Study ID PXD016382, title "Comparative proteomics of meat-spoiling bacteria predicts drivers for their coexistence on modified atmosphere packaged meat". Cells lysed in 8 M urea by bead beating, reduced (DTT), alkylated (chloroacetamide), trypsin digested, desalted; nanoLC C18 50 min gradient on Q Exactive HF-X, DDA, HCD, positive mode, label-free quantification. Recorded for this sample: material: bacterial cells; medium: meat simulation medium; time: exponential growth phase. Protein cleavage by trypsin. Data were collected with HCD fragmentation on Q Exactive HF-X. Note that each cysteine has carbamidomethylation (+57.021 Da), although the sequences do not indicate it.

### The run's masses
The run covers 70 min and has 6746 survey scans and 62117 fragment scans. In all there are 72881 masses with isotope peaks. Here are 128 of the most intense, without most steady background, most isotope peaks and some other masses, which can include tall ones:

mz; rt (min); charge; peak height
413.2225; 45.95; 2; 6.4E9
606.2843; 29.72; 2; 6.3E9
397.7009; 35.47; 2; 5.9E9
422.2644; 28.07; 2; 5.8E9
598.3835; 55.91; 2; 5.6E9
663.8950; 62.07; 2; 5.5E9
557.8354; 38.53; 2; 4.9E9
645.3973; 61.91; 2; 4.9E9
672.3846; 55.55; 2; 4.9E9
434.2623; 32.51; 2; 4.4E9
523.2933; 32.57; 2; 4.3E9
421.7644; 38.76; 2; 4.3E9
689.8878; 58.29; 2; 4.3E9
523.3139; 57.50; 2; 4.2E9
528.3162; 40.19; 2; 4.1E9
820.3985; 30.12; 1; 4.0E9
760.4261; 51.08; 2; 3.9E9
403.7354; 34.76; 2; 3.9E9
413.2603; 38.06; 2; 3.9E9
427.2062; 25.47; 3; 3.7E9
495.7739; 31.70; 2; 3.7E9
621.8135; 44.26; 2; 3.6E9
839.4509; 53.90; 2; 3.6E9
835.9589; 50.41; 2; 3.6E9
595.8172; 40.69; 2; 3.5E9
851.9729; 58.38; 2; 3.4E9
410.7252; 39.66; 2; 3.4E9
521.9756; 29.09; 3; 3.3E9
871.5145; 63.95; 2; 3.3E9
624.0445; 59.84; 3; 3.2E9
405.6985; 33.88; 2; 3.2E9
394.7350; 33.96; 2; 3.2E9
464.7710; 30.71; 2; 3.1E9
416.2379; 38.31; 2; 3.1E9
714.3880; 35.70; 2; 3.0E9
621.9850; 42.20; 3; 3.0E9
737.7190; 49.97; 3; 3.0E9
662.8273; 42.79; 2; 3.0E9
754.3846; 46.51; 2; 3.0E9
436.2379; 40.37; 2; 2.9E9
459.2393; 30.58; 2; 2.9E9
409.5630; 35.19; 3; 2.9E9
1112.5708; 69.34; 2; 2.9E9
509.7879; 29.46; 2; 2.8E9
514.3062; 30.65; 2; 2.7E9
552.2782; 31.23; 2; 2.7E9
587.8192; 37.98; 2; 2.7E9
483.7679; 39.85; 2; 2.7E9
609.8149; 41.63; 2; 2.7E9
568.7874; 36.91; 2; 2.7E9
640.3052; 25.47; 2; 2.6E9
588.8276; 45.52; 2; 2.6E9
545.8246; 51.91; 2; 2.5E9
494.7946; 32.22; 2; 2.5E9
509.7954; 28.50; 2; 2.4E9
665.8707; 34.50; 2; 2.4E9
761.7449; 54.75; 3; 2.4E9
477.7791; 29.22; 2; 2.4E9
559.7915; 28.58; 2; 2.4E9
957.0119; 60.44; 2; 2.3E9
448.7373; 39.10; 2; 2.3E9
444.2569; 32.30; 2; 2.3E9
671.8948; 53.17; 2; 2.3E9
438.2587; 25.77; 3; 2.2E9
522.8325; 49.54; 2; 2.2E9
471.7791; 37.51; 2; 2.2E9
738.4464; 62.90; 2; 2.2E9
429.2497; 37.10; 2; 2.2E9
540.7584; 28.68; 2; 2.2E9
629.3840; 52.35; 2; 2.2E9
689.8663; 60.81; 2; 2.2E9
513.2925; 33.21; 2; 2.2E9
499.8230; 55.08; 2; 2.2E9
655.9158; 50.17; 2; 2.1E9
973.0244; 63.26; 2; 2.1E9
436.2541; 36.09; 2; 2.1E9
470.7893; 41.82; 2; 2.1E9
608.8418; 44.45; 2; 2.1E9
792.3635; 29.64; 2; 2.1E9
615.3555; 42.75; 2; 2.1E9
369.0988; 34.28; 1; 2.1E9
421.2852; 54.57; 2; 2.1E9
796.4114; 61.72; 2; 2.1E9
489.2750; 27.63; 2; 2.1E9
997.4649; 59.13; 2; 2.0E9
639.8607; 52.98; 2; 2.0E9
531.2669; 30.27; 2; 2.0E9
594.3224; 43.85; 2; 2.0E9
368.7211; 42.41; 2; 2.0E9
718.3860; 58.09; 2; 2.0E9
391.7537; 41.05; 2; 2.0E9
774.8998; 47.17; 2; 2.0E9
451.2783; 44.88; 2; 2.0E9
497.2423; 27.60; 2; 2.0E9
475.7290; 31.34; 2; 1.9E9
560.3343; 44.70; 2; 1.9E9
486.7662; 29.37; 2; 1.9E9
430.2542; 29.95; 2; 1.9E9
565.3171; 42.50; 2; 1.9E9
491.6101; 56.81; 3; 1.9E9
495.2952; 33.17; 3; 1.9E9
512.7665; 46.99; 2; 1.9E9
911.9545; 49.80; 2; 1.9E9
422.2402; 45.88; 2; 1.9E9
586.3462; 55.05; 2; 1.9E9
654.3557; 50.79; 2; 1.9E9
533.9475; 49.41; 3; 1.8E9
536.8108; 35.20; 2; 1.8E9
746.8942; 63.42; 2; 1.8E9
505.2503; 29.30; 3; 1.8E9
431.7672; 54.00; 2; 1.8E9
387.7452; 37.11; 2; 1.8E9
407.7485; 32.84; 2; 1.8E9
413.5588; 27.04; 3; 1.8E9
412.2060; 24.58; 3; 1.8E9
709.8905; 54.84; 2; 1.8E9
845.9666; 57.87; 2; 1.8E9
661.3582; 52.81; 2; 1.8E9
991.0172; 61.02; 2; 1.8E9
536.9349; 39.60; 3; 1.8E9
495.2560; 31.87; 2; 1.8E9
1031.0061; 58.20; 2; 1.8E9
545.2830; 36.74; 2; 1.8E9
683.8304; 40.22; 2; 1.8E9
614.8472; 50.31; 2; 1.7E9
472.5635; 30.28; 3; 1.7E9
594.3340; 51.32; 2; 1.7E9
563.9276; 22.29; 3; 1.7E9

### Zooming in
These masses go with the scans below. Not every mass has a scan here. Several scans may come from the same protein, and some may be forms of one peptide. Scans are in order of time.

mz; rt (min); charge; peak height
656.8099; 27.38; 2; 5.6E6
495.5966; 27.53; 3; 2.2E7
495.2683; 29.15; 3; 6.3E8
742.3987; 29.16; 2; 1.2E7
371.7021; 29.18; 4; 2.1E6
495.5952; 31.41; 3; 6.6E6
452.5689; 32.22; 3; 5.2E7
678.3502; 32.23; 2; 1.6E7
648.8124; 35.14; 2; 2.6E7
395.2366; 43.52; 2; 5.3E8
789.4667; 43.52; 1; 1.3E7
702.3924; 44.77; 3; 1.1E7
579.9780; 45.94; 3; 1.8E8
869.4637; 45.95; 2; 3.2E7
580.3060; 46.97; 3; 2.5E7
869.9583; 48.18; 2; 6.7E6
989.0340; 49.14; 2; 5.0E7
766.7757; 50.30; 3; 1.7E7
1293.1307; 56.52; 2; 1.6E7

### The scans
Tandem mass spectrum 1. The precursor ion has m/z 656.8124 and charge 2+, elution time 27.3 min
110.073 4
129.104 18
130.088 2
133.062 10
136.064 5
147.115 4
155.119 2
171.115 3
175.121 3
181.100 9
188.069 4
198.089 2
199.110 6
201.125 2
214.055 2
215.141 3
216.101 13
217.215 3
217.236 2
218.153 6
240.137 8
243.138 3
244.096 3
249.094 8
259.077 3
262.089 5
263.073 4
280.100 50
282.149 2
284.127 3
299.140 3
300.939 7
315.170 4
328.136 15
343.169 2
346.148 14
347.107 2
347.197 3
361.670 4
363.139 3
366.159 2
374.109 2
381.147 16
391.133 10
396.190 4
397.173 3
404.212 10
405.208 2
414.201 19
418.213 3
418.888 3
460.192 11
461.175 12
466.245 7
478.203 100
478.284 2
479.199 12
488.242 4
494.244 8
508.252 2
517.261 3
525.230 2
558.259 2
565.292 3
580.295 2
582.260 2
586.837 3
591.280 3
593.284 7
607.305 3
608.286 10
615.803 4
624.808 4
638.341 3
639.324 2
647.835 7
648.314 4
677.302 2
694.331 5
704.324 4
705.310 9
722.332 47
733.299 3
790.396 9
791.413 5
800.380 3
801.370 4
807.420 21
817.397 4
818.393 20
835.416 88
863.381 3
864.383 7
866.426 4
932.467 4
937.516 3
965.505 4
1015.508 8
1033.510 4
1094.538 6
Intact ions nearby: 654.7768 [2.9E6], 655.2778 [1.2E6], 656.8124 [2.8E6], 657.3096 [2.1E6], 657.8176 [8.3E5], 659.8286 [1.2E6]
Matched peaks: 133.062 -> y_1 +N, 280.100 -> y_2 +M(+15.99), 381.147 -> y_3 +T, 478.203 -> y_4 +P, 591.280 -> y_5 +I, 243.138 -> b_2 +IE, 494.244 -> b_4 +NH, 608.286 -> b_5 +N, 722.332 -> b_6 +N, 361.670 -> b_6++, 835.416 -> b_7 +I, 418.213 -> b_7++, 932.467 -> b_8 +P, 1033.510 -> b_9 +T, 517.261 -> b_9++, 216.101 -> y_2-CH4SO, 262.089 -> y_2-H2O, 263.073 -> y_2-NH3, 363.139 -> y_3-H2O, 414.201 -> y_4-CH4SO, 460.192 -> y_4-H2O, 461.175 -> y_4-NH3, 801.370 -> y_7-H2O, 704.324 -> b_6-H2O, 705.310 -> b_6-NH3, 817.397 -> b_7-H2O, 818.393 -> b_7-NH3, 1015.508 -> b_9-H2O, 508.252 -> b_9-H2O++, 582.260 -> b_10-NH3++, 215.141 -> a_2, 466.245 -> a_4, 580.295 -> a_5, 694.331 -> a_6, 807.420 -> a_7, 624.808 -> parent-CH4SO++, 171.115 -> PT-CO internal, 181.100 -> PT-H2O internal, 199.110 -> PT internal, 244.096 -> EN internal, 249.094 -> TM(+15.99) internal, 328.136 -> PTM(+15.99)-H2O internal, 346.148 -> PTM(+15.99) internal, 366.159 -> NHN internal, 110.073 -> imm. H
Top candidate: IENHNNIPTM(+15.99)N, probability 99%

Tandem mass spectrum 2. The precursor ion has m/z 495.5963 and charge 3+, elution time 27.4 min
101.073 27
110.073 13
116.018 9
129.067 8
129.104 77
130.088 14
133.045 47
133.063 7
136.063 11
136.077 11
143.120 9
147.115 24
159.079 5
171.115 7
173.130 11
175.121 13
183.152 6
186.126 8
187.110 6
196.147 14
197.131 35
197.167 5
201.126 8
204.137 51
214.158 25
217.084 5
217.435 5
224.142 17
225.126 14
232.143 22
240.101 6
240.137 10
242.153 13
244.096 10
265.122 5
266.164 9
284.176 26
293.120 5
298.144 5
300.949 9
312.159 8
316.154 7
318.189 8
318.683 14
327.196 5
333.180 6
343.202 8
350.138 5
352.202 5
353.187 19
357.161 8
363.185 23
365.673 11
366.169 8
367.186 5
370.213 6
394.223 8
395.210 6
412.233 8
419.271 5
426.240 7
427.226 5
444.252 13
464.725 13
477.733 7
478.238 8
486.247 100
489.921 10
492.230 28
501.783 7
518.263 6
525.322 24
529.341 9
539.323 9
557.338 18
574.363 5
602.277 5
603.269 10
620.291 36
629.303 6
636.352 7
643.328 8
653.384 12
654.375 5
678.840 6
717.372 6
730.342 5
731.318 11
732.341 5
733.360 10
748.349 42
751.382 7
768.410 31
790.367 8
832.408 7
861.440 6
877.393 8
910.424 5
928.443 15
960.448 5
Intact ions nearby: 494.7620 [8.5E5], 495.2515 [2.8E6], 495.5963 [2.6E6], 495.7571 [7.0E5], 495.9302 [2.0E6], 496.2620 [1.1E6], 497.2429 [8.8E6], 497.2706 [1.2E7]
Matched peaks: 147.115 -> y_1 +K, 284.176 -> y_2 +H, 412.233 -> y_3 +Q, 525.322 -> y_4 +L, 653.384 -> y_5 +Q, 327.196 -> y_5++, 768.410 -> y_6 +N(+0.98), 928.443 -> y_7 +C, 464.725 -> y_7++, 629.303 -> y_10++ +DTL, 678.840 -> y_11++ +V, 343.202 -> b_3 +KVD, 444.252 -> b_4 +T, 557.338 -> b_5 +L, 717.372 -> b_6 +C, 129.104 -> y_1-H2O, 130.088 -> y_1-NH3, 266.164 -> y_2-H2O, 394.223 -> y_3-H2O, 395.210 -> y_3-NH3, 636.352 -> y_5-NH3, 318.683 -> y_5-NH3++, 751.382 -> y_6-NH3, 426.240 -> b_4-H2O, 427.226 -> b_4-NH3, 539.323 -> b_5-H2O, 529.341 -> a_5, 489.921 -> parent-NH3+++, 298.144 -> VDT-H2O internal, 316.154 -> VDT internal, 370.213 -> QLQ internal, 101.073 -> imm. Q, 110.073 -> imm. H, 133.045 -> imm. C(cam)
Top candidate: KVDTLCN(+0.98)QLQHK, probability 99%

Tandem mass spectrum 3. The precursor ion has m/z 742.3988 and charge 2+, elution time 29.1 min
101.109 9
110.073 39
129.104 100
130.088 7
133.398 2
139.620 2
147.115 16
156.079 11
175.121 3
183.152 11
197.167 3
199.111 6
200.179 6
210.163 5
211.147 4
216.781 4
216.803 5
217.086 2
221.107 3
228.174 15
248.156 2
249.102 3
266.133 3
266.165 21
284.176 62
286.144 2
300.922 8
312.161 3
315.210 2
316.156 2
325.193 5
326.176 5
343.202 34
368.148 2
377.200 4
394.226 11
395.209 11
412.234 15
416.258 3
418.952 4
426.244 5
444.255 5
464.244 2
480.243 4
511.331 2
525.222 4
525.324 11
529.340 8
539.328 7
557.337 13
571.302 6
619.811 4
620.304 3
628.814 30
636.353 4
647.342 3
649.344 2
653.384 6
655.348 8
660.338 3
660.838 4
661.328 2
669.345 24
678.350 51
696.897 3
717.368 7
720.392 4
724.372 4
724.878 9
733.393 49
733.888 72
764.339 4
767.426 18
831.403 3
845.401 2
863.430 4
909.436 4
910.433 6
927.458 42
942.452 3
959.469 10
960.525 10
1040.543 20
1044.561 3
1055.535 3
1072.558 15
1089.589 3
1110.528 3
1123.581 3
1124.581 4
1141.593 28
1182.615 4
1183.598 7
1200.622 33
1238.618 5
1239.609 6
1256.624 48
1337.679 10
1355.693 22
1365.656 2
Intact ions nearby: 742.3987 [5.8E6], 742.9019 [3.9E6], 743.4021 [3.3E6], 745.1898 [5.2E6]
Relative to scan 2, the neutral mass is about 0.98 Da lighter. The peaks in common include scan 2's b_4, b_5, b_6, y_1, y_2, y_3, y_4 and y_5. Shifted by that mass, divided by the ion's charge: scan 2's y_6 to 767.426, y_7 to 927.458, y_10++ to 628.814, y_11++ to 678.350.
Matched peaks: 147.115 -> y_1 +K, 284.176 -> y_2 +H, 412.234 -> y_3 +Q, 525.324 -> y_4 +L, 653.384 -> y_5 +Q, 767.426 -> y_6 +N, 927.458 -> y_7 +C, 1040.543 -> y_8 +L, 1141.593 -> y_9 +T, 571.302 -> y_9++, 1256.624 -> y_10 +D, 628.814 -> y_10++, 1355.693 -> y_11 +V, 678.350 -> y_11++, 228.174 -> b_2 +KV, 343.202 -> b_3 +D, 444.255 -> b_4 +T, 557.337 -> b_5 +L, 717.368 -> b_6 +C, 959.469 -> b_8 +NQ, 480.243 -> b_8++, 1072.558 -> b_9 +L, 1200.622 -> b_10 +Q, 1337.679 -> b_11 +H, 669.345 -> b_11++, 129.104 -> y_1-H2O, 130.088 -> y_1-NH3, 266.165 -> y_2-H2O, 394.226 -> y_3-H2O, 395.209 -> y_3-NH3, 636.353 -> y_5-NH3, 910.433 -> y_7-NH3, 1123.581 -> y_9-H2O, 1238.618 -> y_10-H2O, 619.811 -> y_10-H2O++, 620.304 -> y_10-NH3++, 210.163 -> b_2-H2O, 211.147 -> b_2-NH3, 325.193 -> b_3-H2O, 326.176 -> b_3-NH3, 426.244 -> b_4-H2O, 539.328 -> b_5-H2O, 942.452 -> b_8-NH3, 1055.535 -> b_9-NH3, 1182.615 -> b_10-H2O, 1183.598 -> b_10-NH3, 660.338 -> b_11-H2O++, 101.109 -> a_1, 200.179 -> a_2, 315.210 -> a_3, 416.258 -> a_4, 529.340 -> a_5, 1044.561 -> a_9, 733.393 -> parent-H2O++, 733.888 -> parent-NH3++, 217.086 -> DT internal, 316.156 -> VDT internal, 110.073 -> imm. H, 660.838 -> b_11-H2O++ 13C, 1124.581 -> y_9-H2O 13C
Top candidate: KVDTLCNQLQHK, probability 99%

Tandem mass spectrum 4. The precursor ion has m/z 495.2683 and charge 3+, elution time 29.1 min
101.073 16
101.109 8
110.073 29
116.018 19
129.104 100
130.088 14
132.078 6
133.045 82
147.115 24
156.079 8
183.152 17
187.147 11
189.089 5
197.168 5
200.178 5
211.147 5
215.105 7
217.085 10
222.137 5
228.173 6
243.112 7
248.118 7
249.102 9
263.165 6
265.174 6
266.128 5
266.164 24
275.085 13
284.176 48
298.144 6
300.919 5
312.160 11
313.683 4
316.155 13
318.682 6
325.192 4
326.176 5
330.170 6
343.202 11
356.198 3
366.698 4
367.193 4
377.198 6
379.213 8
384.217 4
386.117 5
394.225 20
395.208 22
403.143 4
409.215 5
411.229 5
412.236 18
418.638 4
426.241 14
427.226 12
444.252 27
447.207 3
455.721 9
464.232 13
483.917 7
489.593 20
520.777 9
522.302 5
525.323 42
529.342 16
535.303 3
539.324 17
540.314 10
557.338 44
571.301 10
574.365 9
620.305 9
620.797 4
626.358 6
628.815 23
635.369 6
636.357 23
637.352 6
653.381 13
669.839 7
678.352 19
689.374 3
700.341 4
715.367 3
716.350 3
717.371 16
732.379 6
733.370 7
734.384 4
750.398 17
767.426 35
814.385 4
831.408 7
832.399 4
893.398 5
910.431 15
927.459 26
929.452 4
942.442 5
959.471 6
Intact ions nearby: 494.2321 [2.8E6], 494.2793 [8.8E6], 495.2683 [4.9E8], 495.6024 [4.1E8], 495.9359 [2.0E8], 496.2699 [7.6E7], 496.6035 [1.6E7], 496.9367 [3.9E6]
Same neutral mass as scan 3, at another charge and at about the same time. The peaks in common include that scan's y_3, y_4, y_5, y_6, y_7, y_9++, y_10++ and y_11++.
Matched peaks: 147.115 -> y_1 +K, 284.176 -> y_2 +H, 412.236 -> y_3 +Q, 525.323 -> y_4 +L, 263.165 -> y_4++, 653.381 -> y_5 +Q, 767.426 -> y_6 +N, 384.217 -> y_6++, 927.459 -> y_7 +C, 464.232 -> y_7++, 520.777 -> y_8++ +L, 571.301 -> y_9++ +T, 628.815 -> y_10++ +D, 678.352 -> y_11++ +V, 228.173 -> b_2 +KV, 343.202 -> b_3 +D, 444.252 -> b_4 +T, 557.338 -> b_5 +L, 717.371 -> b_6 +C, 831.408 -> b_7 +N, 959.471 -> b_8 +Q, 129.104 -> y_1-H2O, 130.088 -> y_1-NH3, 266.164 -> y_2-H2O, 394.225 -> y_3-H2O, 395.208 -> y_3-NH3, 636.357 -> y_5-NH3, 318.682 -> y_5-NH3++, 750.398 -> y_6-NH3, 910.431 -> y_7-NH3, 455.721 -> y_7-NH3++, 620.305 -> y_10-NH3++, 669.839 -> y_11-NH3++, 211.147 -> b_2-NH3, 325.192 -> b_3-H2O, 326.176 -> b_3-NH3, 426.241 -> b_4-H2O, 427.226 -> b_4-NH3, 539.324 -> b_5-H2O, 540.314 -> b_5-NH3, 700.341 -> b_6-NH3, 814.385 -> b_7-NH3, 942.442 -> b_8-NH3, 101.109 -> a_1, 200.178 -> a_2, 529.342 -> a_5, 689.374 -> a_6, 489.593 -> parent-NH3+++, 189.089 -> DT-CO internal, 215.105 -> VD internal, 217.085 -> DT internal, 243.112 -> NQ internal, 266.128 -> QH internal, 275.085 -> CN internal, 298.144 -> VDT-H2O internal, 312.160 -> DTL-H2O internal, 316.155 -> VDT internal, 330.170 -> DTL internal, 356.198 -> NQL internal, 379.213 -> LQH internal, 403.143 -> CNQ internal, 101.073 -> imm. Q, 110.073 -> imm. H, 133.045 -> imm. C(cam)
Top candidate: KVDTLCNQLQHK, probability 99%

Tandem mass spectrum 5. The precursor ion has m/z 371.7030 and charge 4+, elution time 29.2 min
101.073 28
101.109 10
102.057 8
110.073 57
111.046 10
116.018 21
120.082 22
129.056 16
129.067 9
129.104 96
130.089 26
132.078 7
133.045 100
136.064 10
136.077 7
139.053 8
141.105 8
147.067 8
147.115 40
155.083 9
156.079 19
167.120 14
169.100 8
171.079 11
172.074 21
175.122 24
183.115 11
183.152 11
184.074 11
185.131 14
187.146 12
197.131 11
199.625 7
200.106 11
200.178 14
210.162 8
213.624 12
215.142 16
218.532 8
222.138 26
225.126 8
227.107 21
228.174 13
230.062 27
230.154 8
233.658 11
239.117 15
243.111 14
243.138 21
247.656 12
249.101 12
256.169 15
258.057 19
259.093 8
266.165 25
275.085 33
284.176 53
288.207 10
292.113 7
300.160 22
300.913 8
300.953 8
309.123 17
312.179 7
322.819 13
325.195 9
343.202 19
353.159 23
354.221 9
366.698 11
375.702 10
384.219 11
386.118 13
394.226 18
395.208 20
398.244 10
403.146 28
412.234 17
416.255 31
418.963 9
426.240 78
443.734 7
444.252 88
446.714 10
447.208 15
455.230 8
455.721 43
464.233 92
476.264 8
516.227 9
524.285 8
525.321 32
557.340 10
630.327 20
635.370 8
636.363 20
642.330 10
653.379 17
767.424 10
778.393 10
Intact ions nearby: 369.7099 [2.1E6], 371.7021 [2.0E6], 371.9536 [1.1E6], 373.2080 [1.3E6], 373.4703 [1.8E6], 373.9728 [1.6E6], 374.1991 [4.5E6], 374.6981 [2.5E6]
The same neutral mass as scan 3, in a different charge state and at about the same time. Recurring here: that scan's b_4, b_5, y_1, y_2, y_3, y_4, y_5 and y_6.
Matched peaks: 147.115 -> y_1 +K, 284.176 -> y_2 +H, 412.234 -> y_3 +Q, 525.321 -> y_4 +L, 653.379 -> y_5 +Q, 767.424 -> y_6 +N, 384.219 -> y_6++, 464.233 -> y_7++ +C, 228.174 -> b_2 +KV, 343.202 -> b_3 +D, 444.252 -> b_4 +T, 557.340 -> b_5 +L, 129.104 -> y_1-H2O, 130.089 -> y_1-NH3, 266.165 -> y_2-H2O, 394.226 -> y_3-H2O, 395.208 -> y_3-NH3, 636.363 -> y_5-NH3, 375.702 -> y_6-NH3++, 455.721 -> y_7-NH3++, 210.162 -> b_2-H2O, 325.195 -> b_3-H2O, 426.240 -> b_4-H2O, 213.624 -> b_4-H2O++, 101.109 -> a_1, 200.178 -> a_2, 416.255 -> a_4, 403.146 -> CNQ internal, 516.227 -> LCNQ internal, 101.073 -> imm. Q, 110.073 -> imm. H, 133.045 -> imm. C(cam)
Top candidate: KVDTLCNQLQHK, probability 99%

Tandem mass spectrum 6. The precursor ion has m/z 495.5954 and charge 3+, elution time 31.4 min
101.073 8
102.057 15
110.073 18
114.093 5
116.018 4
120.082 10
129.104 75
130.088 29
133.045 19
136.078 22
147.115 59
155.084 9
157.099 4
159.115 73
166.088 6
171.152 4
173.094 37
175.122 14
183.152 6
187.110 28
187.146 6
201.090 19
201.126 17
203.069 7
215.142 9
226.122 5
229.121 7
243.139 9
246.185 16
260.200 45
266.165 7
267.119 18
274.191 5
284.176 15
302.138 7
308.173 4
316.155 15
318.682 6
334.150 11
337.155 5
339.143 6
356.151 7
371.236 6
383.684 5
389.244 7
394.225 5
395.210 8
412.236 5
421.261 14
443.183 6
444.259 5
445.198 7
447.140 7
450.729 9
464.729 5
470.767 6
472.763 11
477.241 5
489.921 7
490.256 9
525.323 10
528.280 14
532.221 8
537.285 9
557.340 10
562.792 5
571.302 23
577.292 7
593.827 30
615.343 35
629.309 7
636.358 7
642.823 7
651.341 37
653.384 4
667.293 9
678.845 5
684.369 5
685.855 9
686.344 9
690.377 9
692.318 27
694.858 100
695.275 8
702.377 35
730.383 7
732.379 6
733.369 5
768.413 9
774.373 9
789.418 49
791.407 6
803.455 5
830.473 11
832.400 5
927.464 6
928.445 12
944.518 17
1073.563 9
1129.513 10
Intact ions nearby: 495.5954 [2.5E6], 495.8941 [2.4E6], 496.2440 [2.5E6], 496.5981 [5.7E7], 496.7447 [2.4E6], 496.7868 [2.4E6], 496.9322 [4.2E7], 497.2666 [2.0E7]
The same precursor as scan 2, but 4 min later. Recurring here: scan 2's y_3, y_4, y_5, y_6, y_7, y_7++, y_10++ and y_11++.
Matched peaks: 147.115 -> y_1 +K, 284.176 -> y_2 +H, 412.236 -> y_3 +Q, 525.323 -> y_4 +L, 653.384 -> y_5 +Q, 768.413 -> y_6 +N(+0.98), 928.445 -> y_7 +C, 464.729 -> y_7++, 629.309 -> y_10++ +DTL, 678.845 -> y_11++ +V, 557.340 -> b_5, 832.400 -> b_7 +CN(+0.98), 129.104 -> y_1-H2O, 130.088 -> y_1-NH3, 266.165 -> y_2-H2O, 394.225 -> y_3-H2O, 395.210 -> y_3-NH3, 636.358 -> y_5-NH3, 318.682 -> y_5-NH3++, 562.792 -> y_9-H2O++, 489.921 -> parent-NH3+++, 101.073 -> imm. Q, 110.073 -> imm. H, 133.045 -> imm. C(cam), 490.256 -> parent-NH3+++ 13C
Top candidate: KVDTLCN(+0.98)QLQHK, probability 99%

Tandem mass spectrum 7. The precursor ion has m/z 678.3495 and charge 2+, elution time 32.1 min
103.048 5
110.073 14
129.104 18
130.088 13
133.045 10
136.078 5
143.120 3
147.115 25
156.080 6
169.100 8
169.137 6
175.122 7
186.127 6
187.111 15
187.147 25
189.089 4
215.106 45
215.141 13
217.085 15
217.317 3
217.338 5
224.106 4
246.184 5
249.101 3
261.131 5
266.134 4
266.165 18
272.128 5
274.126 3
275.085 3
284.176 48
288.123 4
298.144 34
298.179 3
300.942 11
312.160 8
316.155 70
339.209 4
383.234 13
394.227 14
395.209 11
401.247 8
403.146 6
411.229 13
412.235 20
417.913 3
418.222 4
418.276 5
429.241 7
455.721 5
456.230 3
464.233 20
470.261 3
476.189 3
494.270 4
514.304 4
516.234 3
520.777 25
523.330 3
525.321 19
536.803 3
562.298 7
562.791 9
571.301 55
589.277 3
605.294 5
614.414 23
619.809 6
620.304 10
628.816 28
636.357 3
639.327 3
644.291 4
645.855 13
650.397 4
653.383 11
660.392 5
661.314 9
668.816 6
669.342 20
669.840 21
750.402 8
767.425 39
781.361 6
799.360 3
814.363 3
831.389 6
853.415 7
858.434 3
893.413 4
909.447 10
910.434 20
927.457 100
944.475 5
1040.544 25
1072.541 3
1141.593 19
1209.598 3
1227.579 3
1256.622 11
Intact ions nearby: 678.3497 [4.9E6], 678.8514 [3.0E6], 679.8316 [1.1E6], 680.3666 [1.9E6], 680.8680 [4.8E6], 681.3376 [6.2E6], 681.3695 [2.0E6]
Compared with scan 5, the neutral mass is about 128.10 Da lighter. Shared peaks include scan 5's y_1, y_2, y_3, y_4, y_5, y_6 and y_7++. Moved by the same mass: that scan's b_3 to 215.106 (b_2 here), b_4 to 316.155 (b_3 here), b_5 to 429.241 (b_4 here).
Matched peaks: 147.115 -> y_1 +K, 284.176 -> y_2 +H, 412.235 -> y_3 +Q, 525.321 -> y_4 +L, 653.383 -> y_5 +Q, 767.425 -> y_6 +N, 927.457 -> y_7 +C, 464.233 -> y_7++, 1040.544 -> y_8 +L, 520.777 -> y_8++, 1141.593 -> y_9 +T, 571.301 -> y_9++, 1256.622 -> y_10 +D, 628.816 -> y_10++, 215.106 -> b_2 +VD, 316.155 -> b_3 +T, 429.241 -> b_4 +L, 589.277 -> b_5 +C, 605.294 -> b_10++, 129.104 -> y_1-H2O, 130.088 -> y_1-NH3, 266.165 -> y_2-H2O, 394.227 -> y_3-H2O, 395.209 -> y_3-NH3, 636.357 -> y_5-NH3, 750.402 -> y_6-NH3, 910.434 -> y_7-NH3, 455.721 -> y_7-NH3++, 562.298 -> y_9-H2O++, 562.791 -> y_9-NH3++, 619.809 -> y_10-H2O++, 620.304 -> y_10-NH3++, 298.144 -> b_3-H2O, 411.229 -> b_4-H2O, 187.111 -> a_2, 401.247 -> a_4, 669.342 -> parent-H2O++, 669.840 -> parent-NH3++, 187.147 -> TL-CO internal, 189.089 -> DT-CO internal, 215.141 -> TL internal, 217.085 -> DT internal, 274.126 -> LC internal, 275.085 -> CN internal, 403.146 -> CNQ internal, 516.234 -> LCNQ internal, 110.073 -> imm. H, 133.045 -> imm. C(cam)
Top candidate: VDTLCNQLQHK, probability 99%

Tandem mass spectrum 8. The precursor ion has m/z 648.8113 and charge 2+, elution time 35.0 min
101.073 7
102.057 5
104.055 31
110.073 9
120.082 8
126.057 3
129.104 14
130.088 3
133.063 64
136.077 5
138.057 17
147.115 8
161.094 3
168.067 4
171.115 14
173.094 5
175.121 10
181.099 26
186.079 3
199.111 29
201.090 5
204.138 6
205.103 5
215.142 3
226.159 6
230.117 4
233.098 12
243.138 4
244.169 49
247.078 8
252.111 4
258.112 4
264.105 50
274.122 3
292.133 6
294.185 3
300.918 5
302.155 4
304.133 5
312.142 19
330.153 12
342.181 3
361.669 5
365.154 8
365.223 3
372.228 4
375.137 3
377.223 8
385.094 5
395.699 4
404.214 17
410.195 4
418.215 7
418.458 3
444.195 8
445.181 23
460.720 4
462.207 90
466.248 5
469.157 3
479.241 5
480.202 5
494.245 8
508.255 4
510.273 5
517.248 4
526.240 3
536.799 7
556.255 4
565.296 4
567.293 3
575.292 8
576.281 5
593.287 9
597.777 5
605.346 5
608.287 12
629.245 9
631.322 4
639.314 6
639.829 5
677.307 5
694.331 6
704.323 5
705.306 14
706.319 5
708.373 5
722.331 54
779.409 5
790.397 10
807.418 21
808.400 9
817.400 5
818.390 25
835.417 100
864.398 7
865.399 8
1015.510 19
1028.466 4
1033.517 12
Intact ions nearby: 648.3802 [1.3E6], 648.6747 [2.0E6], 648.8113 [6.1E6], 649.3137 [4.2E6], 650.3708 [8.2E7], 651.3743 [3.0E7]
Relative to scan 1, this peptide measures about 16.00 Da lighter. The peaks in common include scan 1's b_4, b_5, b_6, b_6++, b_7, b_7++, b_9 and y_1. Moved by the same mass: that scan's y_2 to 264.105, y_3 to 365.154, y_4 to 462.207.
Matched peaks: 133.063 -> y_1 +N, 264.105 -> y_2 +M, 365.154 -> y_3 +T, 462.207 -> y_4 +P, 575.292 -> y_5 +I, 243.138 -> b_2 +IE, 494.245 -> b_4 +NH, 608.287 -> b_5 +N, 722.331 -> b_6 +N, 361.669 -> b_6++, 835.417 -> b_7 +I, 418.215 -> b_7++, 1033.517 -> b_9 +PT, 247.078 -> y_2-NH3, 444.195 -> y_4-H2O, 445.181 -> y_4-NH3, 704.323 -> b_6-H2O, 705.306 -> b_6-NH3, 817.400 -> b_7-H2O, 818.390 -> b_7-NH3, 1015.510 -> b_9-H2O, 508.255 -> b_9-H2O++, 215.142 -> a_2, 466.248 -> a_4, 694.331 -> a_6, 807.418 -> a_7, 171.115 -> PT-CO internal, 181.099 -> PT-H2O internal, 199.111 -> PT internal, 205.103 -> TM-CO internal, 233.098 -> TM internal, 252.111 -> NH internal, 312.142 -> PTM-H2O internal, 330.153 -> PTM internal, 342.181 -> NNI internal, 479.241 -> HNNI internal, 480.202 -> NHNN internal, 102.057 -> imm. E, 104.055 -> imm. M, 110.073 -> imm. H
Top candidate: IENHNNIPTMN, probability 99%

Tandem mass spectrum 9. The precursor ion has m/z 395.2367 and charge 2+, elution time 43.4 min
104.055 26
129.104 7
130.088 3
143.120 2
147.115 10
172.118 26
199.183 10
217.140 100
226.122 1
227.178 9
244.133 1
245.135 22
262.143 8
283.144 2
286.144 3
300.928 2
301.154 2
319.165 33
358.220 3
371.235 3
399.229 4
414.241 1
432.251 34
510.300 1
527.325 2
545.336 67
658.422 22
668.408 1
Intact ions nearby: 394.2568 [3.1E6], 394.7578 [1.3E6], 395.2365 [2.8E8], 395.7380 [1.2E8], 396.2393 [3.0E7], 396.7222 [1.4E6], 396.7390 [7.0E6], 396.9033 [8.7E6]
Matched peaks: 147.115 -> y_1 +K, 262.143 -> y_2 +D, 319.165 -> y_3 +G, 432.251 -> y_4 +L, 545.336 -> y_5 +I, 658.422 -> y_6 +I, 245.135 -> b_2 +MI, 358.220 -> b_3 +I, 129.104 -> y_1-H2O, 130.088 -> y_1-NH3, 244.133 -> y_2-H2O, 301.154 -> y_3-H2O, 414.241 -> y_4-H2O, 527.325 -> y_5-H2O, 217.140 -> a_2, 199.183 -> II-CO internal, 227.178 -> II internal, 286.144 -> LGD internal, 399.229 -> ILGD internal, 104.055 -> imm. M
Top candidate: MIILGDK, probability 99%

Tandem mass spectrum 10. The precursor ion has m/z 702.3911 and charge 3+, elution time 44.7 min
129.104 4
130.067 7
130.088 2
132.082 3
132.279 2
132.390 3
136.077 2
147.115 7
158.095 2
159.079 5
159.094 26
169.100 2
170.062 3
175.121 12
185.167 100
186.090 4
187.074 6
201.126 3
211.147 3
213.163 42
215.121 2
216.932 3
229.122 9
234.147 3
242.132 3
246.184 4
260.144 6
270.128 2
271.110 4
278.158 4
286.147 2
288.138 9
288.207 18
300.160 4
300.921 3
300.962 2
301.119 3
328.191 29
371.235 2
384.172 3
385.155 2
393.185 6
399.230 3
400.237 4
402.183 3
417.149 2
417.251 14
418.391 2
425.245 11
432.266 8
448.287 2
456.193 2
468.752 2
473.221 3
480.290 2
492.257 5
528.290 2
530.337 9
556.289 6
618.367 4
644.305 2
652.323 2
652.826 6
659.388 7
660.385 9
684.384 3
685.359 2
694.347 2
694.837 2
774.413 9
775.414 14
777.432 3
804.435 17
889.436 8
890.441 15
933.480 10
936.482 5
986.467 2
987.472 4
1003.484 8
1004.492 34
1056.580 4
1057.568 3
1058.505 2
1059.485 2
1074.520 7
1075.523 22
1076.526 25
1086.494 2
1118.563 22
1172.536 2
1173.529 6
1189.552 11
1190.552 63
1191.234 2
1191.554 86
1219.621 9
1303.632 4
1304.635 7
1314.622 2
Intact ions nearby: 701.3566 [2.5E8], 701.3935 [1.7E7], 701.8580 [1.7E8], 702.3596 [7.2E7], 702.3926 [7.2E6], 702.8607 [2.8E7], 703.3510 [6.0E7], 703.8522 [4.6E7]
Matched peaks: 147.115 -> y_1 +K, 234.147 -> y_2 +S, 448.287 -> y_4 +TI, 936.482 -> y_8, 468.752 -> y_8++, 774.413 -> y_14++, 400.237 -> b_7++, 1056.580 -> b_10 +AEG, 129.104 -> y_1-H2O, 130.088 -> y_1-NH3
Top candidate: KLTQSQLAEGICTQVTISK, probability 90%
Probably mixed in: VLDANDDEIELR (2+), giving 175.121 -> y_1, 213.163 -> b_2, 288.207 -> y_2, 328.191 -> b_3, 399.230 -> b_4, 417.251 -> y_3, 530.337 -> y_4, 889.436 -> y_7, 1003.484 -> y_8, 1074.520 -> y_9, 1189.552 -> y_10

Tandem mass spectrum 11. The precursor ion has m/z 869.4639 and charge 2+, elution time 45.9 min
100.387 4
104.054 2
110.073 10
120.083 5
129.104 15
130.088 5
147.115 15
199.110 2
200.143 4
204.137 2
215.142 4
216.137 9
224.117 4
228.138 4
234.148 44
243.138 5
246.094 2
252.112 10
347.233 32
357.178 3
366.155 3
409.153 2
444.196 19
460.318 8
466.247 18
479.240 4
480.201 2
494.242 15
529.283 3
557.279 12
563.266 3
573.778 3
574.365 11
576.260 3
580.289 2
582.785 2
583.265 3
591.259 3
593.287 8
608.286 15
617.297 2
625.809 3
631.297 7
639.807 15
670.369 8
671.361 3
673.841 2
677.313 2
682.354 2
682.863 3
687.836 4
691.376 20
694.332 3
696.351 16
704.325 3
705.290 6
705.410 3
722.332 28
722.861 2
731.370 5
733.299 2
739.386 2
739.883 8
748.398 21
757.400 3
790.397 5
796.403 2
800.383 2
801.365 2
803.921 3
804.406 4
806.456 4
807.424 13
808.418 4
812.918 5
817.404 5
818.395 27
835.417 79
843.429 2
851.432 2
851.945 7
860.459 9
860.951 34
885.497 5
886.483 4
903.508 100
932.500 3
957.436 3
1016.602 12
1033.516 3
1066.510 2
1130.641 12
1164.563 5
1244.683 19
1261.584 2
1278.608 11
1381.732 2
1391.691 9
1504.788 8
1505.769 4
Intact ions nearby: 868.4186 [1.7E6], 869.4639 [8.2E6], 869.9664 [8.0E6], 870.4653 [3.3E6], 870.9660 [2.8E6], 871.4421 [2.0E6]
Against scan 8, this peptide measures about 441.31 Da heavier. Recurring here: that scan's b_2, b_4, b_5, b_6, b_7 and b_9. Shifted by that mass: that scan's y_1 to 574.365 (y_5 here), y_2 to 705.410 (y_6 here), y_3 to 806.456 (y_7 here), y_4 to 903.508 (y_8 here), y_5 to 1016.602 (y_9 here).
Matched peaks: 147.115 -> y_1 +K, 234.148 -> y_2 +S, 347.233 -> y_3 +L, 460.318 -> y_4 +I, 574.365 -> y_5 +N, 705.410 -> y_6 +M, 806.456 -> y_7 +T, 903.508 -> y_8 +P, 1016.602 -> y_9 +I, 1130.641 -> y_10 +N, 1244.683 -> y_11 +N, 691.376 -> y_12++ +H, 748.398 -> y_13++ +N, 812.918 -> y_14++ +E, 243.138 -> b_2 +IE, 357.178 -> b_3 +N, 494.242 -> b_4 +H, 608.286 -> b_5 +N, 722.332 -> b_6 +N, 835.417 -> b_7 +I, 1033.516 -> b_9 +PT, 1164.563 -> b_10 +M, 582.785 -> b_10++, 1278.608 -> b_11 +N, 639.807 -> b_11++, 1391.691 -> b_12 +I, 696.351 -> b_12++, 1504.788 -> b_13 +L, 796.403 -> b_14++ +S, 129.104 -> y_1-H2O, 130.088 -> y_1-NH3, 216.137 -> y_2-H2O, 885.497 -> y_8-H2O, 886.483 -> y_8-NH3, 682.863 -> y_12-NH3++, 739.386 -> y_13-H2O++, 739.883 -> y_13-NH3++, 803.921 -> y_14-H2O++, 804.406 -> y_14-NH3++, 591.259 -> b_5-NH3, 704.325 -> b_6-H2O, 817.404 -> b_7-H2O, 818.395 -> b_7-NH3, 573.778 -> b_10-H2O++, 1261.584 -> b_11-NH3, 631.297 -> b_11-NH3++, 687.836 -> b_12-NH3++, 215.142 -> a_2, 466.247 -> a_4, 580.289 -> a_5, 694.332 -> a_6, 807.424 -> a_7, 860.459 -> parent-H2O++, 860.951 -> parent-NH3++, 199.110 -> PT internal, 200.143 -> NI-CO internal, 224.117 -> NH-CO internal, 228.138 -> NI internal, 246.094 -> MN internal, 252.112 -> NH internal, 366.155 -> NHN internal, 444.196 -> PTMN internal, 479.240 -> HNNI internal, 480.201 -> NHNN internal, 557.279 -> PTMNI internal, 670.369 -> PTMNIL internal, 104.054 -> imm. M, 110.073 -> imm. H
Top candidate: IENHNNIPTMNILSK, probability 99%

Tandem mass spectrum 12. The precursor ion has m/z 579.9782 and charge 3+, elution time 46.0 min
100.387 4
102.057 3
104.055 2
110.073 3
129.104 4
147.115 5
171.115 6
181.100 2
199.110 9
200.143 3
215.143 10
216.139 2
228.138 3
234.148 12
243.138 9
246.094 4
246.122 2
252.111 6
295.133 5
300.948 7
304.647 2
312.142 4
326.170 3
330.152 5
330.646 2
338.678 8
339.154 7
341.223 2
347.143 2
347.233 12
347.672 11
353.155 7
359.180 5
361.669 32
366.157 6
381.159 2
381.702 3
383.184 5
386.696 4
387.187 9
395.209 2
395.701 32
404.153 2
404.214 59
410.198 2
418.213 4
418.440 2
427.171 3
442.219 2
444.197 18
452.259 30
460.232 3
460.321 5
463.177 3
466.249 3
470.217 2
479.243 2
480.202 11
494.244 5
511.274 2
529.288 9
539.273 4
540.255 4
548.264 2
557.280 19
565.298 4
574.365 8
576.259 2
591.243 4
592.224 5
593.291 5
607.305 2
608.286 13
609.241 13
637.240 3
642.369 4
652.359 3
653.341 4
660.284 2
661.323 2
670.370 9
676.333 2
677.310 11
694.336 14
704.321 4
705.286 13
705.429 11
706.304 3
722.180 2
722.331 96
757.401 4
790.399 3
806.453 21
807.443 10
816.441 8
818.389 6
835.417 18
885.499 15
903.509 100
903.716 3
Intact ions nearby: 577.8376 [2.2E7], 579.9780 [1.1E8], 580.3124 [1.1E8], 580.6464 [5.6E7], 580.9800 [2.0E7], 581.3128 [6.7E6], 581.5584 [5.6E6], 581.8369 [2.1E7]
The same neutral mass as scan 11, in a different charge state and at about the same time. Shared peaks include scan 11's b_7, y_1, y_2, y_3, y_4, y_5, y_7 and y_8.
Matched peaks: 147.115 -> y_1 +K, 234.148 -> y_2 +S, 347.233 -> y_3 +L, 460.321 -> y_4 +I, 574.365 -> y_5 +N, 806.453 -> y_7 +TM, 903.509 -> y_8 +P, 452.259 -> y_8++, 243.138 -> b_2 +IE, 494.244 -> b_4 +NH, 608.286 -> b_5 +N, 304.647 -> b_5++, 722.331 -> b_6 +N, 361.669 -> b_6++, 835.417 -> b_7 +I, 418.213 -> b_7++, 129.104 -> y_1-H2O, 216.139 -> y_2-H2O, 885.499 -> y_8-H2O, 704.321 -> b_6-H2O, 353.155 -> b_6-NH3++, 818.389 -> b_7-NH3, 215.143 -> a_2, 466.249 -> a_4, 694.336 -> a_6, 171.115 -> PT-CO internal, 181.100 -> PT-H2O internal, 199.110 -> PT internal, 200.143 -> NI-CO internal, 228.138 -> NI internal, 246.094 -> MN internal, 252.111 -> NH internal, 312.142 -> PTM-H2O internal, 330.152 -> PTM internal, 341.223 -> NIL internal, 347.143 -> TMN internal, 359.180 -> MNI internal, 366.157 -> NHN internal, 381.159 -> ENH internal, 444.197 -> PTMN internal, 460.232 -> TMNI internal, 479.243 -> HNNI internal, 480.202 -> NHNN internal, 557.280 -> PTMNI internal, 670.370 -> PTMNIL internal, 102.057 -> imm. E, 104.055 -> imm. M, 110.073 -> imm. H
Top candidate: IENHNNIPTMNILSK, probability 99%

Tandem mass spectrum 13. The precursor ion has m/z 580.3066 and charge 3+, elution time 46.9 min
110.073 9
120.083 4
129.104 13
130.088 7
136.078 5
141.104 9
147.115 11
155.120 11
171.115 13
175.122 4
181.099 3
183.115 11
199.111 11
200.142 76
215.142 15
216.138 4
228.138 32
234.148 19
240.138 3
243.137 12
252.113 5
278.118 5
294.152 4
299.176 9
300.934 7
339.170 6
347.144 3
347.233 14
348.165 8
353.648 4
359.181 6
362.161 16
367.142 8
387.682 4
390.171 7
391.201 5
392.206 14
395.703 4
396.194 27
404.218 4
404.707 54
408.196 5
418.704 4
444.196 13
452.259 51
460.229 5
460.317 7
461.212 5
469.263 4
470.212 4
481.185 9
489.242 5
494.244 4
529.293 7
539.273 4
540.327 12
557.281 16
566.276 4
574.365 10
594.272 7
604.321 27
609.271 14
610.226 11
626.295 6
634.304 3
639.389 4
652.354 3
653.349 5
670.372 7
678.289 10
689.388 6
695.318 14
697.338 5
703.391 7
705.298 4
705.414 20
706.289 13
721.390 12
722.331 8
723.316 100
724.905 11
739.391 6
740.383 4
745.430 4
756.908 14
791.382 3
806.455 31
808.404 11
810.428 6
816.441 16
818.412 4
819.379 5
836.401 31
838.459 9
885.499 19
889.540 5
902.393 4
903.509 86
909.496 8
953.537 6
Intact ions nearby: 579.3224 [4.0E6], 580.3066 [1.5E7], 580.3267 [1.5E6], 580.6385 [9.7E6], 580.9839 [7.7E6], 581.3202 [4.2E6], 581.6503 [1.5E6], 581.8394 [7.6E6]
Relative to scan 11, the neutral mass is about 0.98 Da heavier. Shared peaks include that scan's b_4, y_1, y_2, y_3, y_4, y_5, y_7 and y_8. Moved by the same mass: that scan's b_5 to 609.271, b_6 to 723.316, b_7 to 836.401.
Matched peaks: 147.115 -> y_1 +K, 234.148 -> y_2 +S, 347.233 -> y_3 +L, 460.317 -> y_4 +I, 574.365 -> y_5 +N, 806.455 -> y_7 +TM, 903.509 -> y_8 +P, 452.259 -> y_8++, 243.137 -> b_2 +IE, 494.244 -> b_4 +NH, 609.271 -> b_5 +N(+0.98), 723.316 -> b_6 +N, 362.161 -> b_6++, 836.401 -> b_7 +I, 418.704 -> b_7++, 129.104 -> y_1-H2O, 130.088 -> y_1-NH3, 216.138 -> y_2-H2O, 885.499 -> y_8-H2O, 740.383 -> y_13-NH3++, 339.170 -> b_3-H2O, 705.298 -> b_6-H2O, 706.289 -> b_6-NH3, 353.648 -> b_6-NH3++, 819.379 -> b_7-NH3, 215.142 -> a_2, 695.318 -> a_6, 808.404 -> a_7, 171.115 -> PT-CO internal, 181.099 -> PT-H2O internal, 199.111 -> PT internal, 200.142 -> NI-CO internal, 228.138 -> NI internal, 252.113 -> NH internal, 347.144 -> TMN internal, 359.181 -> MNI internal, 367.142 -> NHN(+0.98) internal, 444.196 -> PTMN internal, 460.229 -> TMNI internal, 481.185 -> NHN(+0.98)N internal, 557.281 -> PTMNI internal, 670.372 -> PTMNIL internal, 110.073 -> imm. H
Top candidate: IENHN(+0.98)NIPTMNILSK, probability 80%; else IEN(+0.98)HNNIPTMNILSK, probability 15%
The site of the modification is ambiguous.

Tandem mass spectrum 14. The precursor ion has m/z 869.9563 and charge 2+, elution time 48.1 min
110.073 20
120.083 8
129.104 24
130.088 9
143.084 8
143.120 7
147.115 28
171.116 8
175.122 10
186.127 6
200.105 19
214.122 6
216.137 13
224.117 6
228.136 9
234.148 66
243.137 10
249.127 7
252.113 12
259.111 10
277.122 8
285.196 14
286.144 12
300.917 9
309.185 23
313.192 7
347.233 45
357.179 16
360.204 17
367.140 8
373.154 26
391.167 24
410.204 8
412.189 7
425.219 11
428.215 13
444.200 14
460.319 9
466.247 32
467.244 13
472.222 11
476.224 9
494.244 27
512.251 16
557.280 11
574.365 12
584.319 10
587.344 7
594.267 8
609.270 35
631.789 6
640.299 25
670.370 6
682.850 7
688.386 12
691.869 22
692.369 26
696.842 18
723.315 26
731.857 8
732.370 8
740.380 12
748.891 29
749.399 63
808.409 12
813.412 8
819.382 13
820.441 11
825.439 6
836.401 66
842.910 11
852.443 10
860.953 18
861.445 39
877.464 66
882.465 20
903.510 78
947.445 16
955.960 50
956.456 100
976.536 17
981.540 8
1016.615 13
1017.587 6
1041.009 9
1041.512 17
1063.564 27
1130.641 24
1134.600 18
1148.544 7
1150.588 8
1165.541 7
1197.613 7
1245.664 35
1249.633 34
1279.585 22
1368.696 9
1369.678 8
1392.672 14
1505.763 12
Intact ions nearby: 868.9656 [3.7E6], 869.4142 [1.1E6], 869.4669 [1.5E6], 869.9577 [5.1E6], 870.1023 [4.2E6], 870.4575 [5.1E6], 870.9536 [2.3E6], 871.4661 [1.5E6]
Relative to scan 11, the neutral mass is about 0.98 Da heavier. Recurring here: that scan's b_4, y_1, y_2, y_3, y_4, y_5, y_8 and y_10. Moved by the same mass: scan 11's b_5 to 609.270, b_6 to 723.315, b_7 to 836.401, b_10 to 1165.541, b_11 to 1279.585.
Matched peaks: 147.115 -> y_1 +K, 234.148 -> y_2 +S, 347.233 -> y_3 +L, 460.319 -> y_4 +I, 574.365 -> y_5 +N, 903.510 -> y_8 +PTM, 1130.641 -> y_10 +NI, 1245.664 -> y_11 +N(+0.98), 691.869 -> y_12++ +H, 748.891 -> y_13++ +N, 813.412 -> y_14++ +E, 243.137 -> b_2 +IE, 357.179 -> b_3 +N, 494.244 -> b_4 +H, 609.270 -> b_5 +N(+0.98), 723.315 -> b_6 +N, 836.401 -> b_7 +I, 1165.541 -> b_10 +PTM, 1279.585 -> b_11 +N, 640.299 -> b_11++, 1392.672 -> b_12 +I, 696.842 -> b_12++, 1505.763 -> b_13 +L, 129.104 -> y_1-H2O, 130.088 -> y_1-NH3, 216.137 -> y_2-H2O, 688.386 -> y_6-NH3, 740.380 -> y_13-NH3++, 819.382 -> b_7-NH3, 631.789 -> b_11-NH3++, 466.247 -> a_4, 808.409 -> a_7, 860.953 -> parent-H2O++, 861.445 -> parent-NH3++, 224.117 -> NH-CO internal, 228.136 -> NI internal, 252.113 -> NH internal, 367.140 -> NHN(+0.98) internal, 444.200 -> PTMN internal, 557.280 -> PTMNI internal, 670.370 -> PTMNIL internal, 110.073 -> imm. H, 692.369 -> y_12++ 13C
Top candidate: IENHN(+0.98)NIPTMNILSK, probability 99%

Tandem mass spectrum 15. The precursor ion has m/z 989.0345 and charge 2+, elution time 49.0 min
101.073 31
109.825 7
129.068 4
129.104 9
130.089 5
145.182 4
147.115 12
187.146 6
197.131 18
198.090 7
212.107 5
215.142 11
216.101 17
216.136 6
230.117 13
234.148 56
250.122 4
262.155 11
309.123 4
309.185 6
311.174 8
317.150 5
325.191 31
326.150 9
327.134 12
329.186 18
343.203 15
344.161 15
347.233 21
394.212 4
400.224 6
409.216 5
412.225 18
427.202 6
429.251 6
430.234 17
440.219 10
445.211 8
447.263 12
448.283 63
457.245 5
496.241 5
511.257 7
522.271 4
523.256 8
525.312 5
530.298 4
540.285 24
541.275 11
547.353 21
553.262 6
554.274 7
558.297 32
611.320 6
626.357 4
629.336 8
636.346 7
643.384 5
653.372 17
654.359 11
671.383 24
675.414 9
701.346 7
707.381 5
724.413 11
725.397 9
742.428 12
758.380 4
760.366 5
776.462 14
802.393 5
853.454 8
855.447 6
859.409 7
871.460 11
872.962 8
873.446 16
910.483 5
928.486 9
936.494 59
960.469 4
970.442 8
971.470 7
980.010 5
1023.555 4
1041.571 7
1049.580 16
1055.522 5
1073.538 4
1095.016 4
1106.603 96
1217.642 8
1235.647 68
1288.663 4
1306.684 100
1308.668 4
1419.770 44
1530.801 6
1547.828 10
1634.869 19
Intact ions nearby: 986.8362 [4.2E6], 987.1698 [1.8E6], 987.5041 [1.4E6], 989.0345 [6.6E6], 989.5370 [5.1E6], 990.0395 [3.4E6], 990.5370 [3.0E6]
Relative to scan 10, the neutral mass is about 128.10 Da lighter. The peaks in common include scan 10's y_1, y_2, y_4 and y_8. Moved by the same mass: scan 10's b_10 to 928.486 (b_9 here).
Matched peaks: 147.115 -> y_1 +K, 234.148 -> y_2 +S, 347.233 -> y_3 +I, 448.283 -> y_4 +T, 547.353 -> y_5 +V, 675.414 -> y_6 +Q, 776.462 -> y_7 +T, 936.494 -> y_8 +C, 1049.580 -> y_9 +I, 1106.603 -> y_10 +G, 1235.647 -> y_11 +E, 1306.684 -> y_12 +A, 1419.770 -> y_13 +L, 1547.828 -> y_14 +Q, 1634.869 -> y_15 +S, 215.142 -> b_2 +LT, 343.203 -> b_3 +Q, 430.234 -> b_4 +S, 558.297 -> b_5 +Q, 671.383 -> b_6 +L, 871.460 -> b_8 +AE, 928.486 -> b_9 +G, 1041.571 -> b_10 +I, 129.104 -> y_1-H2O, 130.089 -> y_1-NH3, 216.136 -> y_2-H2O, 1217.642 -> y_11-H2O, 1288.663 -> y_12-H2O, 1530.801 -> y_14-NH3, 872.962 -> y_16-H2O++, 873.446 -> y_16-NH3++, 197.131 -> b_2-H2O, 325.191 -> b_3-H2O, 412.225 -> b_4-H2O, 540.285 -> b_5-H2O, 653.372 -> b_6-H2O, 654.359 -> b_6-NH3, 724.413 -> b_7-H2O, 725.397 -> b_7-NH3, 853.454 -> b_8-H2O, 910.483 -> b_9-H2O, 1023.555 -> b_10-H2O, 187.146 -> a_2, 530.298 -> a_5, 643.384 -> a_6, 198.090 -> QS-H2O internal, 212.107 -> TQ-H2O internal, 216.101 -> QS internal, 230.117 -> TQ internal, 311.174 -> SQL-H2O internal, 317.150 -> TQS internal, 326.150 -> QSQ-H2O internal, 329.186 -> SQL internal, 344.161 -> QSQ internal, 400.224 -> SQLA internal, 445.211 -> TQSQ internal, 457.245 -> QSQL internal, 101.073 -> imm. Q
Top candidate: LTQSQLAEGICTQVTISK, probability 99%

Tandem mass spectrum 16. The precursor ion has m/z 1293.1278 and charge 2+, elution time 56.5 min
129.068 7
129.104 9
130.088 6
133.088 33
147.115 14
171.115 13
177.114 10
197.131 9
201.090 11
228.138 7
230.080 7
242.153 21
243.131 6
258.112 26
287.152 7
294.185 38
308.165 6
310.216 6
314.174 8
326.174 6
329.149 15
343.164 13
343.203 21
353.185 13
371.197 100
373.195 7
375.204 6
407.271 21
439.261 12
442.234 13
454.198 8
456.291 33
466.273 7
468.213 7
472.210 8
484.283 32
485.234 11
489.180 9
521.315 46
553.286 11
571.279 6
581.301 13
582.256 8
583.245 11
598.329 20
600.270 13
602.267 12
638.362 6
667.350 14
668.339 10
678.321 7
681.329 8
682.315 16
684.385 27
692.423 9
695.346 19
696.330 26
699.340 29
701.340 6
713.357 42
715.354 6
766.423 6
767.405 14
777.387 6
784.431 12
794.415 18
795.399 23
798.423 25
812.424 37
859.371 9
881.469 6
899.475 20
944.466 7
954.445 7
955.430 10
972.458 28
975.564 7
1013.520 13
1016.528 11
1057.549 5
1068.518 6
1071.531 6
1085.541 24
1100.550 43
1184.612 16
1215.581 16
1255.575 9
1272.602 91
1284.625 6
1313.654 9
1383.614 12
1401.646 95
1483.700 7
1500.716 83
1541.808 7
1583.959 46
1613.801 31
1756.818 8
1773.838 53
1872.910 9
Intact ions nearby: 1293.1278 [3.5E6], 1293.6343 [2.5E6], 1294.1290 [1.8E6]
Matched peaks: 147.115 -> y_1 +K, 294.185 -> y_2 +F, 407.271 -> y_3 +L, 521.315 -> y_4 +N, 684.385 -> y_5 +Y, 798.423 -> y_6 +N, 899.475 -> y_7 +T, 1013.520 -> y_8 +N, 1100.550 -> y_9 +S, 1215.581 -> y_10 +D, 1272.602 -> y_11 +G, 1401.646 -> y_12 +E, 1500.716 -> y_13 +V, 1613.801 -> y_14 +I, 1773.838 -> y_15 +C, 1872.910 -> y_16 +V, 171.115 -> b_2 +LG, 242.153 -> b_3 +A, 371.197 -> b_4 +E, 484.283 -> b_5 +I, 598.329 -> b_6 +N, 713.357 -> b_7 +D, 812.424 -> b_8 +V, 972.458 -> b_9 +C, 1085.541 -> b_10 +I, 1184.612 -> b_11 +V, 1313.654 -> b_12 +E, 129.104 -> y_1-H2O, 130.088 -> y_1-NH3, 667.350 -> y_5-NH3, 881.469 -> y_7-H2O, 1255.575 -> y_11-NH3, 1483.700 -> y_13-NH3, 1756.818 -> y_15-NH3, 353.185 -> b_4-H2O, 466.273 -> b_5-H2O, 581.301 -> b_6-NH3, 695.346 -> b_7-H2O, 696.330 -> b_7-NH3, 794.415 -> b_8-H2O, 795.399 -> b_8-NH3, 954.445 -> b_9-H2O, 955.430 -> b_9-NH3, 1068.518 -> b_10-NH3, 343.203 -> a_4, 456.291 -> a_5, 784.431 -> a_8, 944.466 -> a_9, 1057.549 -> a_10, 1284.625 -> parent-NH3++, 129.068 -> GA internal, 201.090 -> AE internal, 228.138 -> IN internal, 230.080 -> ND internal, 258.112 -> GAE internal, 314.174 -> AEI internal, 329.149 -> NDV internal, 343.164 -> IND internal, 373.195 -> VCI internal, 442.234 -> INDV internal, 472.210 -> EIND internal, 489.180 -> NDVC internal
Top candidate: LGAEINDVCIVEGDSNTNYNLFK, probability 99%

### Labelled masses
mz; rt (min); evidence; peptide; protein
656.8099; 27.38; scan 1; IENHNNIPTM(+15.99)N; Helix-turn-helix transcriptional regulator (A0A2R8A313)
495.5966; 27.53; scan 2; KVDTLCN(+0.98)QLQHK; Helix-turn-helix transcriptional regulator (A0A2R8A313)
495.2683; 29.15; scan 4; KVDTLCNQLQHK; Helix-turn-helix transcriptional regulator (A0A2R8A313)
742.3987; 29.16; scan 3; KVDTLCNQLQHK; Helix-turn-helix transcriptional regulator (A0A2R8A313)
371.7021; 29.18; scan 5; KVDTLCNQLQHK; Helix-turn-helix transcriptional regulator (A0A2R8A313)
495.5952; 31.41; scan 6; KVDTLCN(+0.98)QLQHK; Helix-turn-helix transcriptional regulator (A0A2R8A313)
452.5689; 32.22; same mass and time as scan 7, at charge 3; VDTLCNQLQHK; Helix-turn-helix transcriptional regulator (A0A2R8A313)
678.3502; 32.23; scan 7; VDTLCNQLQHK; Helix-turn-helix transcriptional regulator (A0A2R8A313)
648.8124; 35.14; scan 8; IENHNNIPTMN; Helix-turn-helix transcriptional regulator (A0A2R8A313)
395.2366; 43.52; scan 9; MIILGDK; Helix-turn-helix transcriptional regulator (A0A2R8A313)
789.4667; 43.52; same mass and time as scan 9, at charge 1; MIILGDK; Helix-turn-helix transcriptional regulator (A0A2R8A313)
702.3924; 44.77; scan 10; KLTQSQLAEGICTQVTISK; Helix-turn-helix transcriptional regulator (A0A2R8A313)
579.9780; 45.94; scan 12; IENHNNIPTMNILSK; Helix-turn-helix transcriptional regulator (A0A2R8A313)
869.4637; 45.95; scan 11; IENHNNIPTMNILSK; Helix-turn-helix transcriptional regulator (A0A2R8A313)
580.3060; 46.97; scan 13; IENHN(+0.98)NIPTMNILSK (site uncertain); Helix-turn-helix transcriptional regulator (A0A2R8A313)
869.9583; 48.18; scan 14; IENHN(+0.98)NIPTMNILSK; Helix-turn-helix transcriptional regulator (A0A2R8A313)
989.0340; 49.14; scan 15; LTQSQLAEGICTQVTISK; Helix-turn-helix transcriptional regulator (A0A2R8A313)
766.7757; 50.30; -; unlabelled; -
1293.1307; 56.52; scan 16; LGAEINDVCIVEGDSNTNYNLFK; Helix-turn-helix transcriptional regulator (A0A2R8A313)

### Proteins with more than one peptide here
- Scans 1, 2, 3, 4, 5, 6, 7, 8, 9, 10, 11, 12, 13, 14, 15 and 16: 8 peptides of Helix-turn-helix transcriptional regulator (CKN69_05805, A0A2R8A313). These scans cover residues 1-7, 16-49 and 54-88 of its 292 residues.